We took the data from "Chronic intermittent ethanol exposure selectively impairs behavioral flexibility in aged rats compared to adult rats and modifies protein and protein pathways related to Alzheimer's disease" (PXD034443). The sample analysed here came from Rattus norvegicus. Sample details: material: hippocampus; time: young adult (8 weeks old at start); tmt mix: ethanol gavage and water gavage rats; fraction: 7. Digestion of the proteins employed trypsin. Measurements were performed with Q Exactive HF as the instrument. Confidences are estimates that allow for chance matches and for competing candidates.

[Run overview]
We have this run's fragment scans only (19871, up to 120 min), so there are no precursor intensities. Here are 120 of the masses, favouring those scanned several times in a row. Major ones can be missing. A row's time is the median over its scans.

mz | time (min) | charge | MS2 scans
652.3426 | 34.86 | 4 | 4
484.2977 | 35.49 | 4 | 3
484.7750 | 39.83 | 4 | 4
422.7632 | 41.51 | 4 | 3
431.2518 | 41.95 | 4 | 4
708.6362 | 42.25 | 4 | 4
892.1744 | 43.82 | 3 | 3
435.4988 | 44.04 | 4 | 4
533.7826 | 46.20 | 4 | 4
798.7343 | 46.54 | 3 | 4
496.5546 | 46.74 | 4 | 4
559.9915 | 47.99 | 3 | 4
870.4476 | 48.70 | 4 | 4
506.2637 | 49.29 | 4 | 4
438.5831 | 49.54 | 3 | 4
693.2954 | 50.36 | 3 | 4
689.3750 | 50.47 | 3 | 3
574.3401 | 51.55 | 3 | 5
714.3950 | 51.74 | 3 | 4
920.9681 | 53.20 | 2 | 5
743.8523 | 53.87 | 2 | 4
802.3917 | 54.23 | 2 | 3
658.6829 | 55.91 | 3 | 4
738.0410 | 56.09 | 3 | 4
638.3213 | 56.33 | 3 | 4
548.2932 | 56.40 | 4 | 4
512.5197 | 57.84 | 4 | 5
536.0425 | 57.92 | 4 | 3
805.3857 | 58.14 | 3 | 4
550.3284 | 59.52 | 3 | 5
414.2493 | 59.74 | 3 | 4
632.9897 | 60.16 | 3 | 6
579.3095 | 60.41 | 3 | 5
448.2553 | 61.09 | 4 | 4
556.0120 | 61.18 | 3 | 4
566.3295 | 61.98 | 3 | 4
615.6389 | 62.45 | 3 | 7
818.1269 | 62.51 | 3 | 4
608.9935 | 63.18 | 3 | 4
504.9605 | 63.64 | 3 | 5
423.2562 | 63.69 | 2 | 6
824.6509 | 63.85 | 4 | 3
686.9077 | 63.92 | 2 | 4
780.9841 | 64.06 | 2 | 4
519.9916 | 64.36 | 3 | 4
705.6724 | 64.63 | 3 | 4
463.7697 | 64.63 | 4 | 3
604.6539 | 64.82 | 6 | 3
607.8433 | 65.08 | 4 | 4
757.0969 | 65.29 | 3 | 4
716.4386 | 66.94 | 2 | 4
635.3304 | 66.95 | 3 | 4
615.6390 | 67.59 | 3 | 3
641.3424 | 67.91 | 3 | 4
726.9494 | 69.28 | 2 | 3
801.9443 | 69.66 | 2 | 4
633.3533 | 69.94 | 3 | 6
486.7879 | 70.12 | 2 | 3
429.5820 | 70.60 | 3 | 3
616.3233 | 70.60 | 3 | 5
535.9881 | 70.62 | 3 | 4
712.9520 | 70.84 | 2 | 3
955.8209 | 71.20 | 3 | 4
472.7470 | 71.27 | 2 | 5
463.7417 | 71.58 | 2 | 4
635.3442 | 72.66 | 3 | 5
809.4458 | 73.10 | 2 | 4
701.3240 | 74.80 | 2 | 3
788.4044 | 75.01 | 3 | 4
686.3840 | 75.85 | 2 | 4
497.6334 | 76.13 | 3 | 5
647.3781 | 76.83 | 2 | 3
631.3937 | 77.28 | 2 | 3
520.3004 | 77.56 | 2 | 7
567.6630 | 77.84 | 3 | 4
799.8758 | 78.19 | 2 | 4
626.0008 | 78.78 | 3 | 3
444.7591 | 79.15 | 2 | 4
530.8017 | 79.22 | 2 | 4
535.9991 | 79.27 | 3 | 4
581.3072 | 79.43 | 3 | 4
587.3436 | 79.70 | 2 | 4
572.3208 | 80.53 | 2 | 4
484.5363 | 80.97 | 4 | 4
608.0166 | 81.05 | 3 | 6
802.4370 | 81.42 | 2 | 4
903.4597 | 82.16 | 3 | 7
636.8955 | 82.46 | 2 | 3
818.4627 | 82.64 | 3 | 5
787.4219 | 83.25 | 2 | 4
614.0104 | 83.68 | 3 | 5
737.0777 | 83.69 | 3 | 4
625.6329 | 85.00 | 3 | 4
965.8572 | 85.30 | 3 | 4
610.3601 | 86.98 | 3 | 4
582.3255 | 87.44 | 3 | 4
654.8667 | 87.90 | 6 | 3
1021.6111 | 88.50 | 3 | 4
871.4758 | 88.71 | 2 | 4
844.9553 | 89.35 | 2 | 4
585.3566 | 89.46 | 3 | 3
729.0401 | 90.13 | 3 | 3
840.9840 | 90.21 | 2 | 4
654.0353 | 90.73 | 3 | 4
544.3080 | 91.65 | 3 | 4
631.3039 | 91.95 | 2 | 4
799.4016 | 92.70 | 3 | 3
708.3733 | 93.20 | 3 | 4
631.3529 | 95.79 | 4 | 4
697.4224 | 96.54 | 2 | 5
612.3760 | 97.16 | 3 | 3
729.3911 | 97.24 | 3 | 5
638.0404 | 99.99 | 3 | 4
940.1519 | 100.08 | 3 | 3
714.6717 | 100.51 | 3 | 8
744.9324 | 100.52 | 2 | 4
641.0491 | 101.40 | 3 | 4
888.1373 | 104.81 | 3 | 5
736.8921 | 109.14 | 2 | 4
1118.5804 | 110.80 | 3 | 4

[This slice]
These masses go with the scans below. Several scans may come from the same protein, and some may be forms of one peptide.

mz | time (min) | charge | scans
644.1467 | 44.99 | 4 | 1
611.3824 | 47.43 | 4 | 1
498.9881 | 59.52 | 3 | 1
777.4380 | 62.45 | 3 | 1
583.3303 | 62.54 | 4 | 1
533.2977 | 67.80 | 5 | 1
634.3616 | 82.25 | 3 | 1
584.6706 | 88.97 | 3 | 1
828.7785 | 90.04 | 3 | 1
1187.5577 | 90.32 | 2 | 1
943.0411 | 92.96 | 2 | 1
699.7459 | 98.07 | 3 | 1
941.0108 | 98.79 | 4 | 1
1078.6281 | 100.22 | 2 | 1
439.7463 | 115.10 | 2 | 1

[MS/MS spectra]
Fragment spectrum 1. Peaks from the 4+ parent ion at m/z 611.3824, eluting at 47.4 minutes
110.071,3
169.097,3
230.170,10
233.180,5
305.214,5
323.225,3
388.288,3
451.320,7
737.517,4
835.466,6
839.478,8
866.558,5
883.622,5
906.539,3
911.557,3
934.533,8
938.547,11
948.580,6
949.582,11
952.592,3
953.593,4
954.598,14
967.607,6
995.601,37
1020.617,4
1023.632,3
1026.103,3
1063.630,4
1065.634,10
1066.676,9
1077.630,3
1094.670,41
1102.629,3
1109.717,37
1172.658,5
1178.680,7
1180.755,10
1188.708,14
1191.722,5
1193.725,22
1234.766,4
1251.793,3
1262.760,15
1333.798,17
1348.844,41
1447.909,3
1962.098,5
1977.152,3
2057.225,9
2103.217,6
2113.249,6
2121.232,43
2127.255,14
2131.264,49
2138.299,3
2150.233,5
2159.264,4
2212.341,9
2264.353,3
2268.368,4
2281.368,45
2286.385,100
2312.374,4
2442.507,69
Peptide: [TMTpro]-K[TMTpro]EEVPAAPEK[TMTpro]K[TMTpro], confident, 99%
Protein: Neurofilament heavy polypeptide (Nefh, P16884)
Assigned peaks: 2442.51 -> precursor | 1348.84 -> y7 | 1094.67 -> b4 | 1109.72 -> y4 | 995.60 -> b3 | 1333.80 -> b7 | 1262.76 -> b6 | 1180.76 -> y5 | 1066.68 -> a4 | 451.32 -> y1 | 967.61 -> a3 | 1191.72 -> b5 | 883.62 -> y2 | 866.56 -> b2 | 305.21 -> whole tag | 737.52 -> b1 | 1234.77 -> y6-NH3 | 1251.79 -> y6 | 1447.91 -> y8

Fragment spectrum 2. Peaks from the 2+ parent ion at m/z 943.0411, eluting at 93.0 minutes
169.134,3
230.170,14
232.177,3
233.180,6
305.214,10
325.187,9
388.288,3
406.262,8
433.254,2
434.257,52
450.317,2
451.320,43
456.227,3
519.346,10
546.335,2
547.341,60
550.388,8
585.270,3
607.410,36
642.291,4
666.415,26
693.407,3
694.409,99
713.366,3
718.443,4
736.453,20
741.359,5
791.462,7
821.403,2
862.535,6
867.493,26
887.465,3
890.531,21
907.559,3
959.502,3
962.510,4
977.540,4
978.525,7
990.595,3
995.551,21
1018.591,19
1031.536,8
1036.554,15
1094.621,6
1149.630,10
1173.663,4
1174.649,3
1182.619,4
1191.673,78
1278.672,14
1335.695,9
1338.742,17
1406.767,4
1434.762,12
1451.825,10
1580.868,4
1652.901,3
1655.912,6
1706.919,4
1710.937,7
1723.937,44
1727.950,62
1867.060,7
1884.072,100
Peptide: [TMTpro]-ELFPVQMEGVK[TMTpro], confident, 99%
Protein: Mitochondrial import receptor subunit TOM40 homolog (Tomm40, Q75Q40)
Assigned peaks: 694.41 -> b3 | 1191.67 -> y8 | 547.34 -> b2 | 434.26 -> b1 | 451.32 -> y1 | 607.41 -> y3 | 867.49 -> y5 | 666.42 -> a3 | 995.55 -> y6 | 890.53 -> b5 | 736.45 -> y4 | 1018.59 -> b6 | 1338.74 -> y9 | 1278.67 -> b8 | 1434.76 -> b10 | 1451.83 -> y10 | 305.21 -> whole tag | 1149.63 -> b7 | 519.35 -> a2 | 1335.70 -> b9 | 325.19 -> PVQ internal | 406.26 -> a1 | 550.39 -> y2 | 791.46 -> b4 | 978.53 -> y6-NH3 | 1094.62 -> y7 | 862.54 -> a5 | 642.29 -> PVQMEG internal | 977.54 -> y6-H2O | 1173.66 -> y8-H2O | 1406.77 -> a10 | 718.44 -> y4-H2O | 585.27 -> PVQME internal | 1174.65 -> y8-NH3 | 990.60 -> a6 | 456.23 -> PVQM internal

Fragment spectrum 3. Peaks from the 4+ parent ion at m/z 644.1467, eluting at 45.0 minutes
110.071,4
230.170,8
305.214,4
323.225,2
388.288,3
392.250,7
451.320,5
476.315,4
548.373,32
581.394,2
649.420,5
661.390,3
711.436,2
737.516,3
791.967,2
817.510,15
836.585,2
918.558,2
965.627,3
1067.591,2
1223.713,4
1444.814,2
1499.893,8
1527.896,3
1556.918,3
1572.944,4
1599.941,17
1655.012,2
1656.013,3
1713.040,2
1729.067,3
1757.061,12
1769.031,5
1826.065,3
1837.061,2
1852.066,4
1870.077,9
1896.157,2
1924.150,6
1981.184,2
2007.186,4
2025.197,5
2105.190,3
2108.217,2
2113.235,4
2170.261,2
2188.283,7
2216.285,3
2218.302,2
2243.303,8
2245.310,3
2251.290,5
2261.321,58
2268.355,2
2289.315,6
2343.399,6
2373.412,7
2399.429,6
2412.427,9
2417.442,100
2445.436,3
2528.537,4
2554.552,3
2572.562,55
Peptide: [TMTpro]-K[TMTpro]VEEEK[TMTpro]TPATPK[TMTpro], confident, 99%
Protein: Neurofilament heavy polypeptide (Nefh, P16884)
Assigned peaks: 548.37 -> y2 | 817.51 -> y5 | 1757.06 -> b7 | 451.32 -> y1 | 649.42 -> y3 | 305.21 -> whole tag | 1223.71 -> b5 | 1656.01 -> b6 | 737.52 -> b1 | 1729.07 -> a7 | 965.63 -> b3 | 918.56 -> y6 | 1837.06 -> y11 | 836.59 -> b2

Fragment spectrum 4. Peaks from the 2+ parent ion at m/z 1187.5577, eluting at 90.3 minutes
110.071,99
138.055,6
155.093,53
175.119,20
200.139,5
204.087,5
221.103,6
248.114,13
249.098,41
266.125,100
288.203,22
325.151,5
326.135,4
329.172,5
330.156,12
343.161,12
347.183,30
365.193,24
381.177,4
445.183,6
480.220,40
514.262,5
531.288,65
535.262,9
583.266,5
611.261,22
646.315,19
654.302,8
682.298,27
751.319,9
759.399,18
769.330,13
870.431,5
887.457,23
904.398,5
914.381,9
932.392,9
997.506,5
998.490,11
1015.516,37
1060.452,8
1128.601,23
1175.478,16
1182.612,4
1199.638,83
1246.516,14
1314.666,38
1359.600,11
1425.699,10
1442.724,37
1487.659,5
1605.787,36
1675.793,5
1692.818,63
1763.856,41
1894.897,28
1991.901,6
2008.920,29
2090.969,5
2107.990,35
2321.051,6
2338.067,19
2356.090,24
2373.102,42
Peptide: HQVDMASYQDAIQQLDNELR, confident, 99%
Protein: Neurofilament heavy polypeptide (Nefh, P16884)
Assigned peaks: 266.13 -> b2 | 110.07 -> imm(H) | 1199.64 -> y10 | 531.29 -> y4 | 1692.82 -> y14 | 1763.86 -> y15 | 249.10 -> b2-NH3 | 480.22 -> b4 | 1314.67 -> y11 | 1442.72 -> y12 | 1015.52 -> y8 | 1605.79 -> y13 | 347.18 -> b3-H2O | 1894.90 -> y16 | 682.30 -> b6 | 365.19 -> b3 | 887.46 -> y7 | 1128.60 -> y9 | 288.20 -> y2 | 611.26 -> b5 | 175.12 -> y1 | 646.32 -> y5 | 759.40 -> y6 | 1175.48 -> b10 | 1246.52 -> b11 | 769.33 -> b7 | 248.11 -> b2-H2O | 343.16 -> QVD internal | 1359.60 -> b12 | 998.49 -> y8-NH3 | 1425.70 -> y12-NH3 | 751.32 -> b7-H2O | 914.38 -> b8-H2O | 932.39 -> b8 | 654.30 -> a6 | 1060.45 -> b9 | 1991.90 -> y17-H2O | 904.40 -> a8 | 1487.66 -> b13 | 1675.79 -> y14-NH3 | 514.26 -> y4-NH3 | 2090.97 -> y18-H2O | 997.51 -> y8-H2O | 870.43 -> y7-NH3 | 583.27 -> a5 | 1182.61 -> y10-NH3

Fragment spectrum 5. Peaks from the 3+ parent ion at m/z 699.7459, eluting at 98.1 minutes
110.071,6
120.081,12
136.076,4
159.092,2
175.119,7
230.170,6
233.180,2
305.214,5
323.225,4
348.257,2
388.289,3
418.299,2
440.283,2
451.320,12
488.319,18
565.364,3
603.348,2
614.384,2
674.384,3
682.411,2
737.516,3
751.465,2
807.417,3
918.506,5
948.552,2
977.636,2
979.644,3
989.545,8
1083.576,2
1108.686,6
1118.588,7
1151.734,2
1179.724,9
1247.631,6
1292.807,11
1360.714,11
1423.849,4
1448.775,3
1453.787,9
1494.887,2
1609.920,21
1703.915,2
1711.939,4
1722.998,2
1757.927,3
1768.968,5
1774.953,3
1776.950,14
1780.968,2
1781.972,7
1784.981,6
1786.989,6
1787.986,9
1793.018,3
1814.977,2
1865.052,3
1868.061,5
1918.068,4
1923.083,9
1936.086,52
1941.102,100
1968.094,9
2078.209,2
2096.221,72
Peptide: [TMTpro]-K[TMTpro]LEEALMADILSR, confident, 99%
Protein: RCG46680, isoform CRA_b (rCG_46680, A6IY09)
Assigned peaks: 1609.92 -> b9 | 488.32 -> y4 | 1292.81 -> b6 | 1360.71 -> y12 | 1179.72 -> b5 | 989.55 -> y9 | 175.12 -> y1 | 1118.59 -> y10 | 1247.63 -> y11 | 1108.69 -> b4 | 305.21 -> whole tag | 918.51 -> y8 | 1423.85 -> b7 | 979.64 -> b3 | 737.52 -> b1 | 674.38 -> y6 | 603.35 -> y5 | 1494.89 -> b8 | 1723.00 -> b10 | 1151.73 -> a5

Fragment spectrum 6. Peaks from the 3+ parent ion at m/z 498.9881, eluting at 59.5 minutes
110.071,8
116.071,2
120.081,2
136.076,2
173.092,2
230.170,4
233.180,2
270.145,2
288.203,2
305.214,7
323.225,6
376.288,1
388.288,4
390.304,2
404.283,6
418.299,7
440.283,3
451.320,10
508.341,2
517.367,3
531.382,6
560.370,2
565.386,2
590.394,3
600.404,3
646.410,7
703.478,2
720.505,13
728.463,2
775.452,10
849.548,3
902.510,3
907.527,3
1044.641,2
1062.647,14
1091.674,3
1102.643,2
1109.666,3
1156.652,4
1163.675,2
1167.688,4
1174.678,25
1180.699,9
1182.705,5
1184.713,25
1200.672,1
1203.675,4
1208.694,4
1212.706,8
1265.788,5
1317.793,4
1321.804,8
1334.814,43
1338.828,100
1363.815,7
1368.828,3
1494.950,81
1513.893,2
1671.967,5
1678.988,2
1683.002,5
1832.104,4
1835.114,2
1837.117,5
Peptide: [TMTpro]-VLEELRK[TMTpro], likely, 80% or [TMTpro]-VIEELRK[TMTpro], unlikely, 10%
These differ only by I and L, which have the same mass.
Protein: Serine/threonine-protein kinase WNK4 (A4D0F6)
Assigned peaks (best match): 1494.95 -> precursor | 720.51 -> y3 | 775.45 -> b4 | 451.32 -> y1 | 305.21 -> whole tag | 646.41 -> b3 | 404.28 -> b1 | 849.55 -> y4 | 517.37 -> b2 | 590.39 -> y2-NH3 | 1091.67 -> y6 | 703.48 -> y3-NH3 | 1044.64 -> b6 | 376.29 -> a1

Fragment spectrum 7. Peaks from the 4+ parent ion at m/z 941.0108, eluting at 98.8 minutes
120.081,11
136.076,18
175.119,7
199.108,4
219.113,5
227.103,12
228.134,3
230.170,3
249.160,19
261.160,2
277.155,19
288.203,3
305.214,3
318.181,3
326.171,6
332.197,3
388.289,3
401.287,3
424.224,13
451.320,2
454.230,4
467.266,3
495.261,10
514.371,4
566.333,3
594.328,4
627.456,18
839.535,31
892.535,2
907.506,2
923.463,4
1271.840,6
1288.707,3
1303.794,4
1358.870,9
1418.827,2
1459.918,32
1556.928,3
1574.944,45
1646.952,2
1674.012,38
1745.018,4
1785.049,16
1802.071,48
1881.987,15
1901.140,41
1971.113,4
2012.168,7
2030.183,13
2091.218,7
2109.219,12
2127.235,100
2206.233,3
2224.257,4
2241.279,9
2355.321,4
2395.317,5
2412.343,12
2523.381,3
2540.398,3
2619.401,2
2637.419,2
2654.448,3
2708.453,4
Peptide: YLFAVTGNGLANQGNNPEVQVDTSK[TMTpro]PDILILR, confident, 99%
Protein: Glypican 4 (Gpc4, Q642B0)
Assigned peaks: 2127.24 -> y16 | 1802.07 -> y13 | 1574.94 -> y11 | 1901.14 -> y14 | 1674.01 -> y12 | 1459.92 -> y10 | 839.54 -> y7 | 277.16 -> b2 | 249.16 -> a2 | 136.08 -> imm(Y) | 627.46 -> y5 | 1785.05 -> y13-NH3 | 424.22 -> b3 | 2030.18 -> y15 | 2412.34 -> y19 | 227.10 -> PE internal | 2109.22 -> y16-H2O | 120.08 -> imm(F) | 495.26 -> b4 | 1358.87 -> y9 | 2241.28 -> y17 | 175.12 -> y1 | 2012.17 -> y15-H2O | 1271.84 -> y8 | 326.17 -> PEV internal | 2395.32 -> y19-NH3 | 219.11 -> FA internal | 454.23 -> PEVQ internal | 594.33 -> b5 | 514.37 -> y4 | 923.46 -> b9 | 2355.32 -> y18 | 199.11 -> PE-CO internal | 2708.45 -> y22-NH3 | 2224.26 -> y17-NH3 | 2523.38 -> y20-NH3 | 332.20 -> LFA internal | 318.18 -> FAV internal | 288.20 -> y2 | 566.33 -> a5 | 1556.93 -> y11-H2O | 401.29 -> y3 | 305.21 -> whole tag | 467.27 -> a4 | 2540.40 -> y20 | 228.13 -> VQ internal | 2654.45 -> y21 | 892.54 -> y13-H2O 2+ | 2637.42 -> y21-NH3 | 261.16 -> LF internal

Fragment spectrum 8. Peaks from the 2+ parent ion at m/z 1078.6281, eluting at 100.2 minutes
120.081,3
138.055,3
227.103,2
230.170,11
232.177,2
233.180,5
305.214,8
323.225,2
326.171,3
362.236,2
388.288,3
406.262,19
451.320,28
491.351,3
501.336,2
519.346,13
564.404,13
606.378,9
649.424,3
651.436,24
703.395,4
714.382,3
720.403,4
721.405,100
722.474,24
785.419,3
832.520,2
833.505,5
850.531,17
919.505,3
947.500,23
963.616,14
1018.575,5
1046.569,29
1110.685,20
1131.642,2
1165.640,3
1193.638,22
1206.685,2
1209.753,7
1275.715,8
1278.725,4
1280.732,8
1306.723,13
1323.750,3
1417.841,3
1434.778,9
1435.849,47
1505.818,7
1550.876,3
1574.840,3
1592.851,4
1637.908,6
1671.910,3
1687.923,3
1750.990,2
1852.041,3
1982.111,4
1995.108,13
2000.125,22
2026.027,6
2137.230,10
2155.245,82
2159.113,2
Peptide: [TMTpro]-TISDPEVFLQASLK[TMTpro], confident, 99%
Protein: Rho guanine nucleotide exchange factor 7 (Arhgef7, A0A8I6AP31)
Assigned peaks: 721.41 -> b4 | 1435.85 -> y10 | 1046.57 -> b7 | 451.32 -> y1 | 722.47 -> y4 | 651.44 -> y3 | 947.50 -> b6 | 1193.64 -> b8 | 1110.69 -> y7 | 406.26 -> b1 | 850.53 -> y5 | 963.62 -> y6 | 1306.72 -> b9 | 564.40 -> y2 | 519.35 -> b2 | 606.38 -> b3 | 1434.78 -> b10 | 305.21 -> whole tag | 1505.82 -> b11 | 1209.75 -> y8 | 1637.91 -> y12 | 833.51 -> y5-NH3 | 1018.58 -> a7 | 703.40 -> b4-H2O | 1592.85 -> b12 | 1278.73 -> a9 | 120.08 -> imm(F) | 1550.88 -> y11 | 919.51 -> a6 | 491.35 -> a2 | 714.38 -> PEVFLQ internal | 1687.92 -> b13-H2O | 326.17 -> PEV internal | 1574.84 -> b12-H2O | 1165.64 -> a8 | 1417.84 -> y10-H2O | 501.34 -> b2-H2O | 1750.99 -> y13 | 832.52 -> y5-H2O | 227.10 -> PE internal

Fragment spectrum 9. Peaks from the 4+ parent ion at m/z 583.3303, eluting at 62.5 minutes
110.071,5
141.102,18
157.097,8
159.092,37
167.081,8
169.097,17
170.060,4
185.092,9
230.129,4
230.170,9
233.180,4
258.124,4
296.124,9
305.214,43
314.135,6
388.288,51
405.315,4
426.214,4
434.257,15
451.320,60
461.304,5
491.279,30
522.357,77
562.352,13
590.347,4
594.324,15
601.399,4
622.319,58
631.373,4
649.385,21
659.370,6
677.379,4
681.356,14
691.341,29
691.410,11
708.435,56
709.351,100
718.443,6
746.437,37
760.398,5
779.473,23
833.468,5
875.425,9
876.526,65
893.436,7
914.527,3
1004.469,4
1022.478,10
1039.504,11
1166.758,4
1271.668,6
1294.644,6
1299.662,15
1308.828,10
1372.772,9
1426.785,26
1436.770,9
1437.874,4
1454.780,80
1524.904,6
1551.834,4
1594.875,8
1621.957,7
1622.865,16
Peptide: [TMTpro]-EGMSPSEK[TMTpro]PAWAK[TMTpro], confident, 99%
Protein: non-specific serine/threonine protein kinase (Tnik, A0A0G2K490)
Assigned peaks: 709.35 -> b4 | 1454.78 -> b8 | 522.36 -> y2 | 876.53 -> y5 | 451.32 -> y1 | 622.32 -> b3 | 708.44 -> y3 | 305.21 -> whole tag | 159.09 -> imm(W) | 746.44 -> PSEK[TMTpro] internal | 491.28 -> b2 | 691.34 -> b4-H2O | 1426.79 -> a8 | 779.47 -> y4 | 649.39 -> SEK[TMTpro] internal | 141.10 -> PA-CO internal | 169.10 -> PA internal | 1622.87 -> b10 | 594.32 -> a3 | 434.26 -> b1 | 681.36 -> a4 | 562.35 -> EK[TMTpro] internal | 691.41 -> y3-NH3 | 1308.83 -> y6 | 1022.48 -> b7 | 1436.77 -> b8-H2O | 875.43 -> b6-H2O | 185.09 -> SP internal | 296.12 -> PSE-H2O internal | 1594.88 -> a10 | 157.10 -> SP-CO internal | 167.08 -> SP-H2O internal | 893.44 -> b6 | 1621.96 -> y9 | 1524.90 -> y8 | 314.14 -> PSE internal | 601.40 -> K[TMTpro]PA internal | 258.12 -> AW internal | 1551.83 -> b9 | 1004.47 -> b7-H2O | 1437.87 -> y7 | 426.21 -> PAWA internal | 230.13 -> AW-CO internal | 631.37 -> SEK[TMTpro]-H2O internal | 914.53 -> PSEK[TMTpro]PA internal

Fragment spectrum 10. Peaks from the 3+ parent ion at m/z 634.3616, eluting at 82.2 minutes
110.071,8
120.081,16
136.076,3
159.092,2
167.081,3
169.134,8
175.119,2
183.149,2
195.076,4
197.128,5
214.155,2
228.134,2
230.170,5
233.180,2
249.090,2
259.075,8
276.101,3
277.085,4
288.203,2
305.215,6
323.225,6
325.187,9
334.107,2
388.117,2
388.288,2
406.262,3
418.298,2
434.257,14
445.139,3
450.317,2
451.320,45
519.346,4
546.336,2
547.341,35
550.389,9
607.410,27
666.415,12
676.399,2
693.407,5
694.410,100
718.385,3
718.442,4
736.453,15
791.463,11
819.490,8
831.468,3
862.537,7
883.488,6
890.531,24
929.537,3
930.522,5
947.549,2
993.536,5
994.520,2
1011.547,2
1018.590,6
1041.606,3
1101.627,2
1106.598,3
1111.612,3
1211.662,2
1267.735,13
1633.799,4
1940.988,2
Relative to scan 2, the neutral mass is about 16.00 Da heavier. Shared peaks include that scan's b3, b4, b5, b6, y1, y2, y3 and y4. Moved by the same mass: scan 2's y5 to 883.49, y6 to 1011.55.
Peptide: [TMTpro]-ELFPVQM[Oxidation]EGVK[TMTpro], confident, 99%
Protein: Mitochondrial import receptor subunit TOM40 homolog (Tomm40, Q75Q40)
Assigned peaks: 694.41 -> b3 | 451.32 -> y1 | 547.34 -> b2 | 607.41 -> y3 | 890.53 -> b5 | 120.08 -> imm(F) | 736.45 -> y4 | 434.26 -> b1 | 666.42 -> a3 | 791.46 -> b4 | 550.39 -> y2 | 325.19 -> PVQ internal | 819.49 -> y5-CH4SO | 259.08 -> M[Oxidation]E-H2O internal | 169.13 -> PV-CO internal | 862.54 -> a5 | 1018.59 -> b6 | 883.49 -> y5 | 305.22 -> whole tag | 993.54 -> y6-H2O | 197.13 -> PV internal | 718.44 -> y4-H2O | 277.09 -> M[Oxidation]E internal | 519.35 -> a2 | 276.10 -> QM[Oxidation] internal | 406.26 -> a1 | 994.52 -> y6-NH3 | 947.55 -> y6-CH4SO | 1101.63 -> b7-CH4SO | 676.40 -> b3-H2O | 334.11 -> M[Oxidation]EG internal | 228.13 -> VQ internal | 1011.55 -> y6 | 249.09 -> M[Oxidation]E-CO internal

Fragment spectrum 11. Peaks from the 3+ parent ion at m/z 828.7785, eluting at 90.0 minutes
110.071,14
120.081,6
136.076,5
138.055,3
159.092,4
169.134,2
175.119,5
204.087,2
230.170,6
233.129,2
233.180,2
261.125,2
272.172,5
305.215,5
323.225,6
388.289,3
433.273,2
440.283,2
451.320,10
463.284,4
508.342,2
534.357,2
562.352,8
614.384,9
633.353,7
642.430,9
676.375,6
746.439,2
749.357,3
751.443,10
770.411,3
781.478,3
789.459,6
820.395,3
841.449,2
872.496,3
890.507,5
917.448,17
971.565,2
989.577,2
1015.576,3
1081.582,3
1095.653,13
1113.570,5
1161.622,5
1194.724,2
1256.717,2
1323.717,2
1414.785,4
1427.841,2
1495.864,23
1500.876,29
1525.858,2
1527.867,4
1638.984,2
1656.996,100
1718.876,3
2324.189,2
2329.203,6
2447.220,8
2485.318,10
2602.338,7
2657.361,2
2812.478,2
Peptide: [TMTpro]-QGWITVGDLEGC[Carbamidomethyl]IHYK[TMTpro], confident, 99%
Protein: non-specific serine/threonine protein kinase (Tnik, A0A0G2K490)
Assigned peaks: 110.07 -> imm(H) | 751.44 -> y3 | 451.32 -> y1 | 614.38 -> y2 | 676.38 -> b3 | 789.46 -> b4 | 890.51 -> b5 | 305.22 -> whole tag | 1161.62 -> b8 | 136.08 -> imm(Y) | 159.09 -> imm(W) | 1081.58 -> y6 | 872.50 -> b5-H2O | 989.58 -> b6 | 971.57 -> b6-H2O | 433.27 -> b1 | 1323.72 -> y8

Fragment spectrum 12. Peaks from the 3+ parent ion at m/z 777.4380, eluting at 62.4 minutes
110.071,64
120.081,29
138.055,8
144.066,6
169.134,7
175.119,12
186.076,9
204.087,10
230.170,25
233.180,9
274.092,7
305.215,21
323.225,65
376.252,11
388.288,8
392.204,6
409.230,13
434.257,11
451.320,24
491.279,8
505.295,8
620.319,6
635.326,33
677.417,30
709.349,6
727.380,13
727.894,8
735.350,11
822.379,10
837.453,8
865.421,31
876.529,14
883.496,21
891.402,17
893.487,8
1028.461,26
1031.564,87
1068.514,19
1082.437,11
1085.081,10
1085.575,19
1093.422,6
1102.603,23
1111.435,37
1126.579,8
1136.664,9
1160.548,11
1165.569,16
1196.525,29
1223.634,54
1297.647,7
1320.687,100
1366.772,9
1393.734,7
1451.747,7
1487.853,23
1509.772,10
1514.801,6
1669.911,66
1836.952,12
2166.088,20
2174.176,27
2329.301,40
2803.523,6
Same neutral mass as scan 9, in a different charge state and at about the same time. Recurring here: scan 9's b1, b2, b4, y1 and y5.
Peptide: [TMTpro]-EGMSPSEK[TMTpro]PAWAK[TMTpro], probable, 90%
Protein: non-specific serine/threonine protein kinase (Tnik, A0A0G2K490)
Assigned peaks: 451.32 -> y1 | 305.22 -> whole tag | 876.53 -> y5 | 434.26 -> b1 | 491.28 -> b2 | 727.89 -> b8 2+ | 709.35 -> b4

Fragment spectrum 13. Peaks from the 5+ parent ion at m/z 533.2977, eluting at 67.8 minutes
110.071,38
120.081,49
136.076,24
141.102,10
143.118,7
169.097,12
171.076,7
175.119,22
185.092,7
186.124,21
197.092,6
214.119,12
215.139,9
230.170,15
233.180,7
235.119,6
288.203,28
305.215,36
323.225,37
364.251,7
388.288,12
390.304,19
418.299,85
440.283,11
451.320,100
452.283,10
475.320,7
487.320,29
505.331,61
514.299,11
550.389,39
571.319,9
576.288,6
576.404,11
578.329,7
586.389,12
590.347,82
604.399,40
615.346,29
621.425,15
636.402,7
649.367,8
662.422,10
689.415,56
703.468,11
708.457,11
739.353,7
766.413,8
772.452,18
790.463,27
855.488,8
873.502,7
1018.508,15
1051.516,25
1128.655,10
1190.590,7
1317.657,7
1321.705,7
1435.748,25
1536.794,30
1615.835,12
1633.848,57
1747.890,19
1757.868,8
Peptide: [TMTpro]-ISVVNVNPTNIRPHSDTPEIR, probable, 90%
Protein: non-specific serine/threonine protein kinase (Tnik, A0A0G2K490)
Assigned peaks: 418.30 -> b1 | 505.33 -> b2 | 604.40 -> b3 | 110.07 -> imm(H) | 305.22 -> whole tag | 615.35 -> y5 | 487.32 -> b2-H2O | 288.20 -> y2 | 1051.52 -> y9 | 175.12 -> y1 | 390.30 -> a1 | 586.39 -> b3-H2O | 514.30 -> y4 | 576.40 -> a3 | 703.47 -> b4 | 1190.59 -> y10-NH3

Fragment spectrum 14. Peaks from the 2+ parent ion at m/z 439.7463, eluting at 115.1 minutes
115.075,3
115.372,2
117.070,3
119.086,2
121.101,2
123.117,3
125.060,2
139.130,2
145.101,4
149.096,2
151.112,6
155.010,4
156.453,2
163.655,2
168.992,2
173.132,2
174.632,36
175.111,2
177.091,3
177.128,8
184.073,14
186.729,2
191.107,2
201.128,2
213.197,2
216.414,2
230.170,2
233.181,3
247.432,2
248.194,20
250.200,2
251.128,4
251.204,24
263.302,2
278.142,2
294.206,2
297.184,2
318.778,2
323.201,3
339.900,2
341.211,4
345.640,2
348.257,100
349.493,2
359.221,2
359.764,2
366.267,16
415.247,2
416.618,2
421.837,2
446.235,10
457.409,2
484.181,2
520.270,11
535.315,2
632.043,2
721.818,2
Peptide: no reliable match

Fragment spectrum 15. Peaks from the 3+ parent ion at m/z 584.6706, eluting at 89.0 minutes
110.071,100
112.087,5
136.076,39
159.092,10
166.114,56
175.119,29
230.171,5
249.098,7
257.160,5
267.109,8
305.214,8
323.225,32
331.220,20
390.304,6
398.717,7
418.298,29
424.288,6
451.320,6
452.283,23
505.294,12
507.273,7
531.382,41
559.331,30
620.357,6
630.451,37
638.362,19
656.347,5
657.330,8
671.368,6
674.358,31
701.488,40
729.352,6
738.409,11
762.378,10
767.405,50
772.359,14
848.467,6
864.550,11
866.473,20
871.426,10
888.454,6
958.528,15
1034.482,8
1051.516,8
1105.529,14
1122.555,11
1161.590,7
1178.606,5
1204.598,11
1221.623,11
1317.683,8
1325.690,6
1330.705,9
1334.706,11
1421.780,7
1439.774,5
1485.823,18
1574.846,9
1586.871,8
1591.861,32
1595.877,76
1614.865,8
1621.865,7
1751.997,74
Peptide: [TMTpro]-LIVAYVDDLDRR, confident, 99%
Protein: Transcription elongation regulator 1 (Tcerg1, A0ABK0LU61)
Assigned peaks: 1752.00 -> precursor | 166.11 -> y2 2+ | 531.38 -> b2 | 701.49 -> b4 | 136.08 -> imm(Y) | 630.45 -> b3 | 674.36 -> y5 | 559.33 -> y4 | 175.12 -> y1 | 418.30 -> b1 | 331.22 -> y2 | 1105.53 -> y9-NH3 | 772.36 -> y6-NH3 | 1122.56 -> y9 | 1221.62 -> y10 | 1204.60 -> y10-NH3 | 864.55 -> b5 | 1334.71 -> y11 | 871.43 -> y7-NH3 | 1051.52 -> y8 | 305.21 -> whole tag | 657.33 -> y5-NH3 | 1317.68 -> y11-NH3 | 1034.48 -> y8-NH3 | 1421.78 -> b10 | 888.45 -> y7 | 390.30 -> a1 | 112.09 -> imm(R-NH3) | 656.35 -> y5-H2O

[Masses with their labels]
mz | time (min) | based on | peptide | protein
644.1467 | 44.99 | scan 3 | [TMTpro]-K[TMTpro]VEEEK[TMTpro]TPATPK[TMTpro] | Nefh
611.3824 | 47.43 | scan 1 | [TMTpro]-K[TMTpro]EEVPAAPEK[TMTpro]K[TMTpro] | Nefh
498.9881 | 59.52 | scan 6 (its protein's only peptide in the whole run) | [TMTpro]-VLEELRK[TMTpro] (I or L uncertain) | Serine/threonine-protein kinase WNK4 (A4D0F6) (rests on one peptide)
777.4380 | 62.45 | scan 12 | [TMTpro]-EGMSPSEK[TMTpro]PAWAK[TMTpro] | Tnik
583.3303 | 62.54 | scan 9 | [TMTpro]-EGMSPSEK[TMTpro]PAWAK[TMTpro] | Tnik
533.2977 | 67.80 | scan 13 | [TMTpro]-ISVVNVNPTNIRPHSDTPEIR | Tnik
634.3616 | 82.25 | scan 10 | [TMTpro]-ELFPVQM[Oxidation]EGVK[TMTpro] | Tomm40
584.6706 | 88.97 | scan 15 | [TMTpro]-LIVAYVDDLDRR | Tcerg1
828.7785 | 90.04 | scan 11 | [TMTpro]-QGWITVGDLEGC[Carbamidomethyl]IHYK[TMTpro] | Tnik
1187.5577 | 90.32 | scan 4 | HQVDMASYQDAIQQLDNELR | Nefh
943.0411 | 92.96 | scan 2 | [TMTpro]-ELFPVQMEGVK[TMTpro] | Tomm40
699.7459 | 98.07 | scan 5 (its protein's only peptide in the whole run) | [TMTpro]-K[TMTpro]LEEALMADILSR | RCG46680, isoform CRA_b (A6IY09) (rests on one peptide)
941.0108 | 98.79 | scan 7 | YLFAVTGNGLANQGNNPEVQVDTSK[TMTpro]PDILILR | Gpc4
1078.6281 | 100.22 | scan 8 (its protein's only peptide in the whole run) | [TMTpro]-TISDPEVFLQASLK[TMTpro] | Arhgef7 (rests on one peptide)
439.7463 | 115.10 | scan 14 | not assigned | -

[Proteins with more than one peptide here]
- Scans 1, 3 and 4: 3 peptides of Neurofilament heavy polypeptide (Nefh, P16884). These scans cover residues 349-368, 893-904 and 993-1003 of its 1072 residues.
- Scans 9, 11, 12 and 13: 3 peptides of non-specific serine/threonine protein kinase (Tnik, A0A0G2K490). These scans cover residues 523-535, 1020-1040 and 1133-1148 of its 1360 residues.